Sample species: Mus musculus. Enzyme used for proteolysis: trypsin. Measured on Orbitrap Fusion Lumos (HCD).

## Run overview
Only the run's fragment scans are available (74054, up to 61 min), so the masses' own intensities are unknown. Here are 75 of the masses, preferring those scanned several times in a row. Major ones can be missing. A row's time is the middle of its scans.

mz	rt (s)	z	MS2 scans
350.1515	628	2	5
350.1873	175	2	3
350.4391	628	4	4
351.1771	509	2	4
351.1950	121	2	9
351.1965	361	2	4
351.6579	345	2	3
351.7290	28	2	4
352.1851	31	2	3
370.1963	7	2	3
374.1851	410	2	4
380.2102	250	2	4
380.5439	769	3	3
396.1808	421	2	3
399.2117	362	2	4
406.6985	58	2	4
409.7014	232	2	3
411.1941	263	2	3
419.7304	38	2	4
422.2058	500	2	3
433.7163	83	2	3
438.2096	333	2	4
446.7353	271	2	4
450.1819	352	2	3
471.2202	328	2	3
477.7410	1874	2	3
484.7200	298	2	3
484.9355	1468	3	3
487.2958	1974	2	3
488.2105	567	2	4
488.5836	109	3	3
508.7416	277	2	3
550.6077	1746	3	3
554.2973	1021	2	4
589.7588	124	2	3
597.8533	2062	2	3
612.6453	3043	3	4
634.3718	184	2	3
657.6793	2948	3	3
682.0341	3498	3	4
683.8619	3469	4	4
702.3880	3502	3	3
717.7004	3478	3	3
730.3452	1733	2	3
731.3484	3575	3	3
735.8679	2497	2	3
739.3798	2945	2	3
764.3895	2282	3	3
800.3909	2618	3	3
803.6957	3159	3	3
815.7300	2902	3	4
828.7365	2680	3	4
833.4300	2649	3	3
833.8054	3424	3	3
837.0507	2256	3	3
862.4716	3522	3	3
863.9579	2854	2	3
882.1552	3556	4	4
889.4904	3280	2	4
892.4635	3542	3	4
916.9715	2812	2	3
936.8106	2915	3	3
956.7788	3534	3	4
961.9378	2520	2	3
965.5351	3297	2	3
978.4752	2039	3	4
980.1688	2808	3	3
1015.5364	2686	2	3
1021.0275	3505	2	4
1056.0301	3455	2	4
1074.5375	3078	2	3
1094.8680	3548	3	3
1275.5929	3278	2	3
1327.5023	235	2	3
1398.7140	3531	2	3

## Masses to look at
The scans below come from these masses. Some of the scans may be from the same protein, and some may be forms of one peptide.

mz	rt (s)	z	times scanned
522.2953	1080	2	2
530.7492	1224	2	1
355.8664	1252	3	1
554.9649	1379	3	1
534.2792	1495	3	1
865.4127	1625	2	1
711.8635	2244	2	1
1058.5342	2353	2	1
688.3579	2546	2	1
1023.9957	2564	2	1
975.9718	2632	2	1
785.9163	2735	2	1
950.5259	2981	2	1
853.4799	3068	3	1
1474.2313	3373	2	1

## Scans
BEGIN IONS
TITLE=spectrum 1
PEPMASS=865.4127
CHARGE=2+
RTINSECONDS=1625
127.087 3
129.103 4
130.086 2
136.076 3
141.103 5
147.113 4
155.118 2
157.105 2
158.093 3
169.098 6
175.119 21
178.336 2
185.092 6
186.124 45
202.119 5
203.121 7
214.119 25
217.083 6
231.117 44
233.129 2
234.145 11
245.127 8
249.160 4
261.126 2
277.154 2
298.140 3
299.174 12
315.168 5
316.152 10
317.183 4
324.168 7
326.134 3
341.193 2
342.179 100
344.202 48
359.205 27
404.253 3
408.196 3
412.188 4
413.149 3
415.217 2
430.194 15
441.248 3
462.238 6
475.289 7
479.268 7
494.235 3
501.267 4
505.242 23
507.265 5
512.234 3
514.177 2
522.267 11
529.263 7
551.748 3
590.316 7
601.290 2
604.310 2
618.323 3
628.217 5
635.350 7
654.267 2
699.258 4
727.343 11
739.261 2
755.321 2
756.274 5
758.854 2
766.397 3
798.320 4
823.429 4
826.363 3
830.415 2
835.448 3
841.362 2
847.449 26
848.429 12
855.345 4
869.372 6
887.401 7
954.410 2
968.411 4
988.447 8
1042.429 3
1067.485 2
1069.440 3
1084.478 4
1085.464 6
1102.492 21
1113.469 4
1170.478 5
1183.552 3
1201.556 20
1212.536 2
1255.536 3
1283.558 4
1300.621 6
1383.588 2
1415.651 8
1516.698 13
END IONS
Annotated peaks:
y1 147.113
y2 234.145
y4 404.253
y5 475.289
y6 590.316
y8 887.401
y9 988.447
y10 1102.492
y10^2+ 551.748
y11 1201.556
y11^2+ 601.290
y12 1300.621
y13 1415.651
y14 1516.698
y14^2+ 758.854
b2 214.119
b3 315.168
b4 430.194
b5 529.263
b11 1255.536
b13 1383.588
y1-H2O 129.103
y1-NH3 130.086
y10-H2O 1084.478
y10-NH3 1085.464
y11-H2O 1183.552
b3-NH3 298.140
b4-H2O 412.188
b5-NH3 512.234
a2 186.124
a5 501.267
int VTD 316.152
int VTDV 415.217
Plausible peptides:
* NVTDVVNTC[+57.0215]HDAGISK (prob. 0.99)

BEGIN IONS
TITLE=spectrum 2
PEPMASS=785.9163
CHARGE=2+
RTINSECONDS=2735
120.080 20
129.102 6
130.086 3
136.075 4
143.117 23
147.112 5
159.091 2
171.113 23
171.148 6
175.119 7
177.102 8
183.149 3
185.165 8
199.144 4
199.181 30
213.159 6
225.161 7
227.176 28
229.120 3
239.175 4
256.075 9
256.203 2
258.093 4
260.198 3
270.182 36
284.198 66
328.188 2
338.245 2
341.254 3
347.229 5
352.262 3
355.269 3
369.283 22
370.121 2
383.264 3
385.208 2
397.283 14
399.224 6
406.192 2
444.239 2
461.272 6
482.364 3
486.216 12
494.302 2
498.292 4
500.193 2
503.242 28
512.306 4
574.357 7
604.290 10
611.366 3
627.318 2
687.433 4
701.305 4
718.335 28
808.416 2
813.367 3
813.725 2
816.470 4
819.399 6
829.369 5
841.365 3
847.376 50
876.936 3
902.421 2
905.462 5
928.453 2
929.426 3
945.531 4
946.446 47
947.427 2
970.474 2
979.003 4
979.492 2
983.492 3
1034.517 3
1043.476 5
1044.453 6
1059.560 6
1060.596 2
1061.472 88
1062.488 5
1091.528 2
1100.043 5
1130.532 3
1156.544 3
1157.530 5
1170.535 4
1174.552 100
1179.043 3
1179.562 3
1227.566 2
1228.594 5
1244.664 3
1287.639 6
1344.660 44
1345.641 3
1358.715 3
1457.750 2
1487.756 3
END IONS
Annotated peaks:
y1 175.119
y3 406.192
y4 503.242
y5 604.290
y6 718.335
y7 847.376
y8 946.446
y9 1061.472
y10 1174.552
y11 1287.639
y12 1344.660
y13 1457.750
b2 227.176
b3 284.198
b4 397.283
y4-NH3 486.216
y6-NH3 701.305
y7-H2O 829.369
y8-NH3 929.426
y9-NH3 1044.453
y10-H2O 1156.544
y10-NH3 1157.530
a2 199.181
a3 256.203
int LG-CO 143.117
int LG 171.113
int LD 229.120
int PC[+57.0215] 258.093
int LDV 328.188
int GILD 399.224
Plausible peptides:
* LLGILDVENTPC[+57.0215]AR (prob. 0.99)

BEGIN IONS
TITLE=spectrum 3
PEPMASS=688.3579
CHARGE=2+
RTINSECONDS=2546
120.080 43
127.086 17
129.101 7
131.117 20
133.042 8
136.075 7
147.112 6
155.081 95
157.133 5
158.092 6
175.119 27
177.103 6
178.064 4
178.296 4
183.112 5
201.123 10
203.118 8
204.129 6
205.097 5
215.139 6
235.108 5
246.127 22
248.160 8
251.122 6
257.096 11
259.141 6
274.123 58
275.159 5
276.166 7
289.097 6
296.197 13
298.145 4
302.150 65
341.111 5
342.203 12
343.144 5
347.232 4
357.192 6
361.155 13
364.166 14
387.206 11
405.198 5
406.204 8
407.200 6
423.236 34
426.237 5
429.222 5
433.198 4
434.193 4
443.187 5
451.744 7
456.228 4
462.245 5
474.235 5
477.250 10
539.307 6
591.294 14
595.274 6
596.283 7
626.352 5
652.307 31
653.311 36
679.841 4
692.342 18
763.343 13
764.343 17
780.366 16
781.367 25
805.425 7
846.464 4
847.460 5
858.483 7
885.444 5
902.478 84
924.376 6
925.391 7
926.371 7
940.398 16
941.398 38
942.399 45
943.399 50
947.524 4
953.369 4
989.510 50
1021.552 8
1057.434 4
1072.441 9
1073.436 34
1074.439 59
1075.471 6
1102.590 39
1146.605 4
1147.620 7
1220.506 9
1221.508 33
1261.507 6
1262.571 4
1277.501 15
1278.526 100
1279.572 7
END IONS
Annotated peaks:
y1 147.112
y3 364.166
y4 477.250
y5 591.294
y6 692.342
y7 805.425
y8 902.478
y8^2+ 451.744
y9 989.510
y10 1102.590
b2 274.123
b3 387.206
b4 474.235
y1-H2O 129.101
y8-NH3 885.444
b4-H2O 456.228
a2 246.127
precursor-NH3^2+ 679.841
int C[+57.0215]LS-H2O 343.144
int C[+57.0215]LS 361.155
int PLTN 426.237
Imm-C(cam) 133.042
Plausible peptides:
* LC[+57.0215]LSPLTNLC[+57.0215]GK (prob. 0.99)

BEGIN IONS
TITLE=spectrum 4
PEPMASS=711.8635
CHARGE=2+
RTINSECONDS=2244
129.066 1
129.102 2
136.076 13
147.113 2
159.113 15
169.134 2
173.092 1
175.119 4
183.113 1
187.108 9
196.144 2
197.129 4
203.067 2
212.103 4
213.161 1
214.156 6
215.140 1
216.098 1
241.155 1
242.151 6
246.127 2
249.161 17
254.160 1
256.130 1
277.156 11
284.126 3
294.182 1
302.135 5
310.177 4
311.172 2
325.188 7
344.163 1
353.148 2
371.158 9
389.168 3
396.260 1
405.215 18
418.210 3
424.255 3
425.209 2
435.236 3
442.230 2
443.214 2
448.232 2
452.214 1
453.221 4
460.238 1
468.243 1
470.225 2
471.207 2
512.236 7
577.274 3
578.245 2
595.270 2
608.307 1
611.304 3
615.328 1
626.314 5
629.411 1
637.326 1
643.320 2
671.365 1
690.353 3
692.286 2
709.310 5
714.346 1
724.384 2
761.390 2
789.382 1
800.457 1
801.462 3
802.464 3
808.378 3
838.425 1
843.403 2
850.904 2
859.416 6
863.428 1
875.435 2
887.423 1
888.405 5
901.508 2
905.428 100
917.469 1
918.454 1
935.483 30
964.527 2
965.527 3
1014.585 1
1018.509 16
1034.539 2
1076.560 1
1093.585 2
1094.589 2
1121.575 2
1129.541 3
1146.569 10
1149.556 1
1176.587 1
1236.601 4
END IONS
Annotated peaks:
y1 147.113
y2 310.177
y3 425.209
y4 512.236
y5 611.304
y6 724.384
y7 838.425
y8 935.483
y8^2+ 468.243
y9 1034.539
y10 1121.575
y11 1236.601
b2 187.108
b3 302.135
b4 389.168
y1-H2O 129.102
y8-H2O 917.469
y8-NH3 918.454
b3-H2O 284.126
b4-H2O 371.158
b5-H2O 470.225
a2 159.113
int VPN 311.172
int PNL 325.188
int VPNL 424.255
int PNLVSD 626.314
Imm-Y 136.076
Plausible peptides:
* SVDSVPNLVSDYK (prob. 0.90)
Probably co-isolated: EATDPRPYEAENAIESWR (3+, m/z 712.00): y1 175.119, y3 448.232, y4 577.274, y5 690.353, y6 761.390, y7 875.435

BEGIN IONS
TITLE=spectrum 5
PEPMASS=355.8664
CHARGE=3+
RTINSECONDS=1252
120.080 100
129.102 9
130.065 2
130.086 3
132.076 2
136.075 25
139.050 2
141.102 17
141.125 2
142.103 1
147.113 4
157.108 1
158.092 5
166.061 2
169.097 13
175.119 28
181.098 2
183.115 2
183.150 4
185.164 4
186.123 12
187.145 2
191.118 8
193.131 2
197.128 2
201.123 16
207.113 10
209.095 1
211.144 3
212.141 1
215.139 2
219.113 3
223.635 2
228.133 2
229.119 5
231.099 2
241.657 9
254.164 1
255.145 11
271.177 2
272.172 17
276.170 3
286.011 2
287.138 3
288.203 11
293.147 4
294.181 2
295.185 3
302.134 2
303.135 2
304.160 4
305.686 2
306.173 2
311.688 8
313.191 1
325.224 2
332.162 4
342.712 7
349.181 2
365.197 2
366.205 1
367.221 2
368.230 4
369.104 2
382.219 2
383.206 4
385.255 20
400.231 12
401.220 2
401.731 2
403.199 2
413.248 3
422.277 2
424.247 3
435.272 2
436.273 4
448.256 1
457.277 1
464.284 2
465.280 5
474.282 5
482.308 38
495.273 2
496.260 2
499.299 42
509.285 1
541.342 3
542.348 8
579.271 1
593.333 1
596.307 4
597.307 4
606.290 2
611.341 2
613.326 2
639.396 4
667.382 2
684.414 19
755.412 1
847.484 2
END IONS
Annotated peaks:
y1 175.119
y2 272.172
y3 400.231
y4 499.299
y5 684.414
y5^2+ 342.712
y6 847.484
y6^2+ 424.247
b2 219.113
y1-H2O 157.108
y1-NH3 158.092
y2-H2O 254.164
y2-NH3 255.145
y3-H2O 382.219
y3-NH3 383.206
a2 191.118
int VQ 228.133
int K[+57.0215]VQ 413.248
int YK[+57.0215]V 448.256
Imm-F 120.080
Imm-Y 136.075
Plausible peptides:
* FAYK[+57.0215]VQPR (prob. 0.90)

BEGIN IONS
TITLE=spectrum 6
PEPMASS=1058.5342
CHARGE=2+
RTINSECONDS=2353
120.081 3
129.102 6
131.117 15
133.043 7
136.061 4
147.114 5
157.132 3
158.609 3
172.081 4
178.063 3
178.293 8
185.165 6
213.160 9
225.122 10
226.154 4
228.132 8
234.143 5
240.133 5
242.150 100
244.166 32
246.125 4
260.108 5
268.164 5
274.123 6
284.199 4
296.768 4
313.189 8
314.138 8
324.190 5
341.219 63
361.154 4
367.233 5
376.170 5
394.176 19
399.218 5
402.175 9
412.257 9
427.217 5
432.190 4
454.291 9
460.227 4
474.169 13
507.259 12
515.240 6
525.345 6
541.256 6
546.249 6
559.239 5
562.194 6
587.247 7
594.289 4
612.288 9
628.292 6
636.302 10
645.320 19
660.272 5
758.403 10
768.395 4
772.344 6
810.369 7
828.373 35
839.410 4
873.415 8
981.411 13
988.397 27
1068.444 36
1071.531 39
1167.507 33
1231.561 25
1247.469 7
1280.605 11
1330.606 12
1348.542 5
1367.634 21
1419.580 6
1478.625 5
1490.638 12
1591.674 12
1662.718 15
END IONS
Annotated peaks:
y1 147.114
y2 244.166
y6 645.320
y7 758.403
y10 1071.531
y11 1231.561
b2 242.150
b3 341.219
b5 525.345
y1-H2O 129.102
y2-H2O 226.154
y6-NH3 628.292
b2-NH3 225.122
b3-NH3 324.190
int VI-CO 185.165
int VI 213.160
int QV 228.132
int C[+57.0215]V 260.108
int VIA 284.199
int TC[+57.0215]V 361.154
int QVIA 412.257
int PTDI 427.217
int ATC[+57.0215]V 432.190
int C[+57.0215]PTD 474.169
Imm-C(cam) 133.043
Plausible peptides:
* IQVIATC[+57.0215]VC[+57.0215]PTDINATDPK (prob. 0.90)

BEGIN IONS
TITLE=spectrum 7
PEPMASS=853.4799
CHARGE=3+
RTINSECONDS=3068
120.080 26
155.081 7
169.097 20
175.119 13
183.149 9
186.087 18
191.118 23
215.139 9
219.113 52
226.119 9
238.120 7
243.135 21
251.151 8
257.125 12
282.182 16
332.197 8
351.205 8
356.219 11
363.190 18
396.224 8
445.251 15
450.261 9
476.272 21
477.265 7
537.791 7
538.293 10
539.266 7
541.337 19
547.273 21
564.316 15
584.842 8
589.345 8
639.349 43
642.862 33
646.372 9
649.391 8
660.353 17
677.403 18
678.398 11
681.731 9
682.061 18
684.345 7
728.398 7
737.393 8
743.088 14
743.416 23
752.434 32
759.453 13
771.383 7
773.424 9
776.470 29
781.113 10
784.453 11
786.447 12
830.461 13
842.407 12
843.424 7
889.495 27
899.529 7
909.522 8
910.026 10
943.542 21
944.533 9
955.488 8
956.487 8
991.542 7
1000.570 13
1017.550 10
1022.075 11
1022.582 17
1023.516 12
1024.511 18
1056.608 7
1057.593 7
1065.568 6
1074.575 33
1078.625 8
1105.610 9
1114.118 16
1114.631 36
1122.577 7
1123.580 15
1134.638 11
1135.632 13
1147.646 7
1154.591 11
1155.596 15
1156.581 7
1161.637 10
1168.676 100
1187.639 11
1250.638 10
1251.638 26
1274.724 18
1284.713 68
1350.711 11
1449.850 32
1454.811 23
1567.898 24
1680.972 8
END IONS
Annotated peaks:
y1 175.119
y5 639.349
y6 752.434
y7 889.495
y7^2+ 445.251
y8 1017.550
y9 1074.575
y9^2+ 537.791
y10 1187.639
y11 1284.713
y11^2+ 642.862
y13 1454.811
y14 1567.898
y14^2+ 784.453
y15 1680.972
y16^2+ 909.522
y18^2+ 1022.075
y20^2+ 1114.118
y20^3+ 743.088
b2 219.113
b3 332.197
b9 991.542
b11 1161.637
b12 1274.724
y19-H2O^2+ 1056.608
y20-NH3^2+ 1105.610
a2 191.118
int ALP 282.182
int PIGQ 396.224
int PQHIL 589.345
int PQHILG 646.372
Imm-F 120.080
y16^2+ isotope 910.026
y18^2+ isotope 1022.582
Plausible peptides:
* FALPSPQHILGLPIGQHIYLSTR (prob. 0.99)

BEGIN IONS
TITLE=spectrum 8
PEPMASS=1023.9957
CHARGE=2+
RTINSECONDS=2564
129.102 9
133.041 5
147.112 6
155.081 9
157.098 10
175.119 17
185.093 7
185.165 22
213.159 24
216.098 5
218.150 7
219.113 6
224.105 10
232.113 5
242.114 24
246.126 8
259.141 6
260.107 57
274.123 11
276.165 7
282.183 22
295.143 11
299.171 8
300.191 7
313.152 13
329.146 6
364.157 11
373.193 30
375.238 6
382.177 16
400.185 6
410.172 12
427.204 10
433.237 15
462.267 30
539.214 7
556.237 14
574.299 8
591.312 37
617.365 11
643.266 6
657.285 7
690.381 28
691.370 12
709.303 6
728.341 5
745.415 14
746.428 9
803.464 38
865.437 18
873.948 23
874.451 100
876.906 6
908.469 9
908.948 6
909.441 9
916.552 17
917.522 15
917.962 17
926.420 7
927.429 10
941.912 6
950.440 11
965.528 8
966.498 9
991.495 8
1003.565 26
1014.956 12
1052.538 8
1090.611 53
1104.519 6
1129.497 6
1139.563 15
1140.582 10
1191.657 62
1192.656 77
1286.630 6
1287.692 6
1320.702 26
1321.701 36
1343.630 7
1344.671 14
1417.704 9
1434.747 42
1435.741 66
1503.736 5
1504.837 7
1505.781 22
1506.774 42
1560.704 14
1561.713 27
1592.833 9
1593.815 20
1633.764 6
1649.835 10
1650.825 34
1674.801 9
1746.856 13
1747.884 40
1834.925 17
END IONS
Annotated peaks:
y1 147.112
y2 218.150
y4 433.237
y6 617.365
y8 745.415
y9 908.469
y11 1052.538
y12 1139.563
y13 1286.630
y16 1560.704
b2 260.107
b3 373.193
y1-H2O 129.102
a2 232.113
Imm-C(cam) 133.041
y16 isotope 1561.713
Plausible peptides:
* VC[+57.0215]LIGC[+57.0215]GFSSGYGAAINTAK isolated at M+1 (prob. 0.90)

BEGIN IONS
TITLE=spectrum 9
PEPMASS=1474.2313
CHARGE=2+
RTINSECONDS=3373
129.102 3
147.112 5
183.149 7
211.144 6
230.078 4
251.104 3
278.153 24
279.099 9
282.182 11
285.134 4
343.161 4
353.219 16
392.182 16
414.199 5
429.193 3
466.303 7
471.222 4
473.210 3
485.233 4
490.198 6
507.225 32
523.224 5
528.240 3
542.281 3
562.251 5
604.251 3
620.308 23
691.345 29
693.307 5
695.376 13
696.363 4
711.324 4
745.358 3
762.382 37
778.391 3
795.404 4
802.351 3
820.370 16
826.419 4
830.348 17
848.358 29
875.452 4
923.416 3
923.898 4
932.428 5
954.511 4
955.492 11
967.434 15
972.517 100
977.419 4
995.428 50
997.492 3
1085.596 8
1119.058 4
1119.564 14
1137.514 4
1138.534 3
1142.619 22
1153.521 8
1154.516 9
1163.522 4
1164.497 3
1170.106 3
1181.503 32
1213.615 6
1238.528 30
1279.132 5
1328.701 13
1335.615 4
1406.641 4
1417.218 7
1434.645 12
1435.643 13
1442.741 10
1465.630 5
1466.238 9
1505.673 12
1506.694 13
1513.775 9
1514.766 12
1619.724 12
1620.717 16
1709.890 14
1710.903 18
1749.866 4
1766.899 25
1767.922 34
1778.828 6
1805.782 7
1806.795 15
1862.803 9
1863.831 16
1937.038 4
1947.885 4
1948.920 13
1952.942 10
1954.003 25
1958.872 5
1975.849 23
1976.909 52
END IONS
Annotated peaks:
y1 147.112
y2 278.153
y4 507.225
y5 620.308
y6 691.345
y7 762.382
y8 875.452
y9 972.517
y10 1085.596
y11 1142.619
y12 1328.701
y13 1442.741
y14 1513.775
y16 1709.890
y17 1766.899
y20^2+ 1119.058
b2 279.099
b3 392.182
b4 523.224
b7 848.358
b8 995.428
b9 1181.503
b10 1238.528
b12 1434.645
b13 1505.673
b14 1619.724
b15 1805.782
b16 1862.803
y1-H2O 129.102
y4-NH3 490.198
y7-NH3 745.358
y9-H2O 954.511
y9-NH3 955.492
y17-NH3 1749.866
b7-H2O 830.348
b8-H2O 977.419
b16-NH3^2+ 923.416
b17-NH3 1958.872
a2 251.104
a8 967.434
int LP-CO 183.149
int LP 211.144
int ND 230.078
int PIA 282.182
int HF 285.134
int IND 343.161
int PIAA 353.219
int AIND 414.199
int PIAAI 466.303
int STHF 473.210
b12 isotope 1435.643
y14 isotope 1514.766
b14 isotope 1620.717
y16 isotope 1710.903
b15 isotope 1806.795
Plausible peptides:
* DYLMSTHFWGPVANWGLPIAAINDMK (prob. 0.90)

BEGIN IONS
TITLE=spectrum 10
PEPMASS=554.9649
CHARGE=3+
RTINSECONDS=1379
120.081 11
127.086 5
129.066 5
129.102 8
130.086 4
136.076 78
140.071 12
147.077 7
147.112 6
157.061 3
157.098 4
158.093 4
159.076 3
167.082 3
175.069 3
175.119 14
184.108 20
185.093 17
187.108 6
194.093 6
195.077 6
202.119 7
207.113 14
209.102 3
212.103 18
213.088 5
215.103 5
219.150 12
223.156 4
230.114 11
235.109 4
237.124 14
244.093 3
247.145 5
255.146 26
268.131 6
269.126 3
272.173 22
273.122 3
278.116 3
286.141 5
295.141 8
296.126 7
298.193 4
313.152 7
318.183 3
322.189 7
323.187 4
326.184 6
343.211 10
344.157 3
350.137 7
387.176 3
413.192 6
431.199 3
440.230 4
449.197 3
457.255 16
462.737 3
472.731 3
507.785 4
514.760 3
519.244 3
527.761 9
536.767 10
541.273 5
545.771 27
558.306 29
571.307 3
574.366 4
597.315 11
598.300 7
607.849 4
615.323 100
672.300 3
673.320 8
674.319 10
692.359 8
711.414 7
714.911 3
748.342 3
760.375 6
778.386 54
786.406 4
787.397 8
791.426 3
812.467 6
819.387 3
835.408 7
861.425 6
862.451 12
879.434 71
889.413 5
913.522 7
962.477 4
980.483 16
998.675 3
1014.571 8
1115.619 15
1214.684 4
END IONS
Annotated peaks: no ion series assigned
Plausible peptides: no confident match

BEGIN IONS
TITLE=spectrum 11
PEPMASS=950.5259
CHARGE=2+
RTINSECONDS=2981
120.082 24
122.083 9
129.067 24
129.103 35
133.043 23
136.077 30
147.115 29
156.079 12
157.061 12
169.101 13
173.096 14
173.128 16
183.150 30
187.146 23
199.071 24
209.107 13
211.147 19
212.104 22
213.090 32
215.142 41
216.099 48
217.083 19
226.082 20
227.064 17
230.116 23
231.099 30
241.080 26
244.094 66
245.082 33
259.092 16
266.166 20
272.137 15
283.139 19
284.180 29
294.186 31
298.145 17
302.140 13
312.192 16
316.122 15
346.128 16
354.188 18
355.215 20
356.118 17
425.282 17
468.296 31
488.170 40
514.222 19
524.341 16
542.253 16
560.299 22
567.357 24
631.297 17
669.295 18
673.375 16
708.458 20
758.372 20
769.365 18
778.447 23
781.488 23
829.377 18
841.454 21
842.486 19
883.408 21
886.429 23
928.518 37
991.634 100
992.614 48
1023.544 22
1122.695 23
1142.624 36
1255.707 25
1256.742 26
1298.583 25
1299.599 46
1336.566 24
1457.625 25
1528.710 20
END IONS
Annotated peaks:
y1 147.115
y6 673.375
y9 928.518
y11 1142.624
y12 1255.707
b2 230.116
y1-H2O 129.103
b2-H2O 212.104
b2-NH3 213.090
b3-H2O 283.139
b5-NH3 514.222
Plausible peptides:
* QTAETLLTLSPAEVANLK isolated at M+1 (prob. 0.45)

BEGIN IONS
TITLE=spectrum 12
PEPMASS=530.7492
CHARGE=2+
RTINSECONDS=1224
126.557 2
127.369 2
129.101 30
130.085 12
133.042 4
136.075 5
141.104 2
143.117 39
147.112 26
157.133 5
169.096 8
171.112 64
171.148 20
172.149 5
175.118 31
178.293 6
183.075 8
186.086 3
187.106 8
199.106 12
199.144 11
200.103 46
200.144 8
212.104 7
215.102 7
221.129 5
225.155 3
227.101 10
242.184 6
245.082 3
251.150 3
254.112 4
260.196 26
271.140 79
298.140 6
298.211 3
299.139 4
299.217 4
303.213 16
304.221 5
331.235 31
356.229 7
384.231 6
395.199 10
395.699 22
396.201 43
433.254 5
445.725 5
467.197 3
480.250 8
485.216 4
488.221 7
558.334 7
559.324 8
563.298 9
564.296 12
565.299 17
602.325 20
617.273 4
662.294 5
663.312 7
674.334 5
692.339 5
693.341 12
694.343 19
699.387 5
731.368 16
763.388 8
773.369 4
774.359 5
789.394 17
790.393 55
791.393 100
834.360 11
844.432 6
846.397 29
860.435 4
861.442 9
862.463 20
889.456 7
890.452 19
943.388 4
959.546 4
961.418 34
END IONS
Annotated peaks:
y1 175.118
y5 602.325
y6 731.368
y7 846.397
y8 961.418
b2 215.102
a2 187.106
Plausible peptides:
* VDDEANLER (prob. 0.90)

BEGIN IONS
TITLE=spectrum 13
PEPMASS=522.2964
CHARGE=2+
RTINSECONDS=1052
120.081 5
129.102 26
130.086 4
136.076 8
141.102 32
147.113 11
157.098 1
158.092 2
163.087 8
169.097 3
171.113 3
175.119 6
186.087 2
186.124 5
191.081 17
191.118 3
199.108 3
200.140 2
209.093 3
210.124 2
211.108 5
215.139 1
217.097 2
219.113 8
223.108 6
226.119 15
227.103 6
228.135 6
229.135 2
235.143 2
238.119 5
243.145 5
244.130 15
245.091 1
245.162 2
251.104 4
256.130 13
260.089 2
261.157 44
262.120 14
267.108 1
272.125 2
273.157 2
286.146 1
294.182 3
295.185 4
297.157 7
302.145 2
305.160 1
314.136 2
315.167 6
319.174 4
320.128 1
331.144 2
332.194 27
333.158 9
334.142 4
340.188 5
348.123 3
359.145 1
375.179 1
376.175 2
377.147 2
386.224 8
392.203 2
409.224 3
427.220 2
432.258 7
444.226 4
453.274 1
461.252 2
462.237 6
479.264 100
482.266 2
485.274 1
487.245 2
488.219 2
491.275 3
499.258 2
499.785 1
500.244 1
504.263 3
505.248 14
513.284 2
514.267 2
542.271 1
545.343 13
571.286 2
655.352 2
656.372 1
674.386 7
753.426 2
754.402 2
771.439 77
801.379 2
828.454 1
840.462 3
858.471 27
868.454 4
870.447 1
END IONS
Annotated peaks:
y1 175.119
y3 319.174
y4 432.258
y5 545.343
y6 674.386
y7 771.439
y7^2+ 386.224
y8 858.471
b2 273.157
b4 499.258
y1-NH3 158.092
y3-NH3 302.145
y6-H2O 656.372
y7-H2O 753.426
y8-H2O 840.462
b2-NH3 256.130
a2 245.162
int SPE 314.136
int PEI 340.188
int SPEI 427.220
int PEII 453.274
Plausible peptides:
* K[+57.0215]SPEIISGR (prob. 0.80)
* [+57.0215]-KSPEIISGR (prob. 0.10)
Localization is not certain.

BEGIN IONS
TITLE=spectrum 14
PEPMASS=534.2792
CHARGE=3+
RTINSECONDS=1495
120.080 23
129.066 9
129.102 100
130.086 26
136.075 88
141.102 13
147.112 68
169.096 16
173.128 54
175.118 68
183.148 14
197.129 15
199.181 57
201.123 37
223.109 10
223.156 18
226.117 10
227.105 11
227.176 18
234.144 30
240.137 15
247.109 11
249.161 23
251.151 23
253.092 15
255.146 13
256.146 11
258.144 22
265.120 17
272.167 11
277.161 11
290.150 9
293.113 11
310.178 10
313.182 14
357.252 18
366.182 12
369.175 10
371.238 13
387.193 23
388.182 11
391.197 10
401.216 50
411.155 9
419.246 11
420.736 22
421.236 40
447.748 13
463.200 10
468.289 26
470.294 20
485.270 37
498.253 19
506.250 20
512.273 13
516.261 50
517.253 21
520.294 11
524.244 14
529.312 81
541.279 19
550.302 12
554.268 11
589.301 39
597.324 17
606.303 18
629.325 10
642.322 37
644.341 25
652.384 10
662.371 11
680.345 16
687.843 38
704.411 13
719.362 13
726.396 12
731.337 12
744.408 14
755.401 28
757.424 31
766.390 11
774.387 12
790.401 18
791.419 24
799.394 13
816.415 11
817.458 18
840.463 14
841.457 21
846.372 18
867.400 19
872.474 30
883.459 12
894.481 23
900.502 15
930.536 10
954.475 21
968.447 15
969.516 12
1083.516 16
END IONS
Annotated peaks:
y1 147.112
y4 529.312
y5 644.341
y6 757.424
y7 894.481
y7^2+ 447.748
y11^2+ 687.843
b2 227.176
b5 606.303
y1-H2O 129.102
y1-NH3 130.086
b12-NH3^2+ 719.362
a2 199.181
int HLD 366.182
Imm-Y 136.075
Plausible peptides:
* ILYESTHLDPERK (prob. 0.80)

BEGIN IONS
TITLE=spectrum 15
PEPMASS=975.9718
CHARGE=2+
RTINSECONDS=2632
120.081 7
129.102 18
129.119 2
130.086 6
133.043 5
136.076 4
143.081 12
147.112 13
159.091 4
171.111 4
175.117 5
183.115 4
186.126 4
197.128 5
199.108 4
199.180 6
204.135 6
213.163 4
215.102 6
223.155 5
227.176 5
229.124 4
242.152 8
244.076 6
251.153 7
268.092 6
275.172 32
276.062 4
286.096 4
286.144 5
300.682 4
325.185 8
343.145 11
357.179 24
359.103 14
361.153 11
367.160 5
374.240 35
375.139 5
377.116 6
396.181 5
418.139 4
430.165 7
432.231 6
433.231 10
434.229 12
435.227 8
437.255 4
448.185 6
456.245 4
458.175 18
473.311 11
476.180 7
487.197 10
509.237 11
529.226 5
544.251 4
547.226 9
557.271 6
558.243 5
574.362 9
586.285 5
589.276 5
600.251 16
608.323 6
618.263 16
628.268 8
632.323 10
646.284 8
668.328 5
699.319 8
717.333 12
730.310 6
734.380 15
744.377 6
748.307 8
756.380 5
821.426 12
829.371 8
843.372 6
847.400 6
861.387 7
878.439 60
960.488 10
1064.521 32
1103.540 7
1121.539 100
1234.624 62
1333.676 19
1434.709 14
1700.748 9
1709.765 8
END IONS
Annotated peaks:
y1 147.112
y3 275.172
y4 374.240
y5 473.311
y6 574.362
y7 734.380
y8 821.426
y9 878.439
y10 1064.521
y11 1121.539
y12 1234.624
y13 1333.676
y16 1709.765
b2 143.081
b3 242.152
b4 357.179
b6 618.263
b7 717.333
y1-H2O 129.102
y1-NH3 130.086
y11-H2O 1103.540
b6-H2O 600.251
b7-H2O 699.319
int AV 171.111
int VD 215.102
int C[+57.0215]TV-H2O 343.145
int DC[+57.0215]T-H2O 359.103
int C[+57.0215]TV 361.153
int DC[+57.0215]T 377.116
int SC[+57.0215]TV 448.185
int VDC[+57.0215]T 476.180
Imm-C(cam) 133.043
Imm-W 159.091
Plausible peptides:
* AAVDC[+57.0215]TVLGWGSC[+57.0215]TVVGAK (prob. 0.99)

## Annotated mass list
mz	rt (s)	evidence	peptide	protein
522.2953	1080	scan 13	K[+57.0215]SPEIISGR (site uncertain)	Mpc1
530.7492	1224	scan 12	VDDEANLER	Adh4
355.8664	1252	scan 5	FAYK[+57.0215]VQPR	Mpc1
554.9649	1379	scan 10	unknown	-
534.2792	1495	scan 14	ILYESTHLDPERK (uncertain)	Cox20, if the peptide is right
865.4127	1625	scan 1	NVTDVVNTC[+57.0215]HDAGISK	Rtcb
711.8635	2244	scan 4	SVDSVPNLVSDYK	Adh4
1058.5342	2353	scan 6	IQVIATC[+57.0215]VC[+57.0215]PTDINATDPK	Adh4
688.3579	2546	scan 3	LC[+57.0215]LSPLTNLC[+57.0215]GK	Adh4
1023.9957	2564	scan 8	VC[+57.0215]LIGC[+57.0215]GFSSGYGAAINTAK isolated at M+1	Adh4
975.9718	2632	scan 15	AAVDC[+57.0215]TVLGWGSC[+57.0215]TVVGAK	Adh4
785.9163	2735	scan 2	LLGILDVENTPC[+57.0215]AR	Cox20
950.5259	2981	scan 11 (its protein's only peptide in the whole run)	QTAETLLTLSPAEVANLK isolated at M+1 (only a guess)	Cmah, if the peptide is right (rests on one peptide)
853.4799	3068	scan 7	FALPSPQHILGLPIGQHIYLSTR	Cyb5r3
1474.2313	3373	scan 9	DYLMSTHFWGPVANWGLPIAAINDMK	Mpc1

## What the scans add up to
- Scans 3, 4, 6, 8, 12 and 15: 6 peptides of All-trans-retinol dehydrogenase [NAD(+)] ADH4 (Adh4, Q9QYY9). These scans cover residues 39-57, 103-114, 165-193, 282-300 and 327-339 of its 377 residues.
- Scans 5, 9 and 13: 3 peptides of Mitochondrial pyruvate carrier 1 (Mpc1, P63030). These scans cover residues 20-54 and 69-76 of its 109 residues.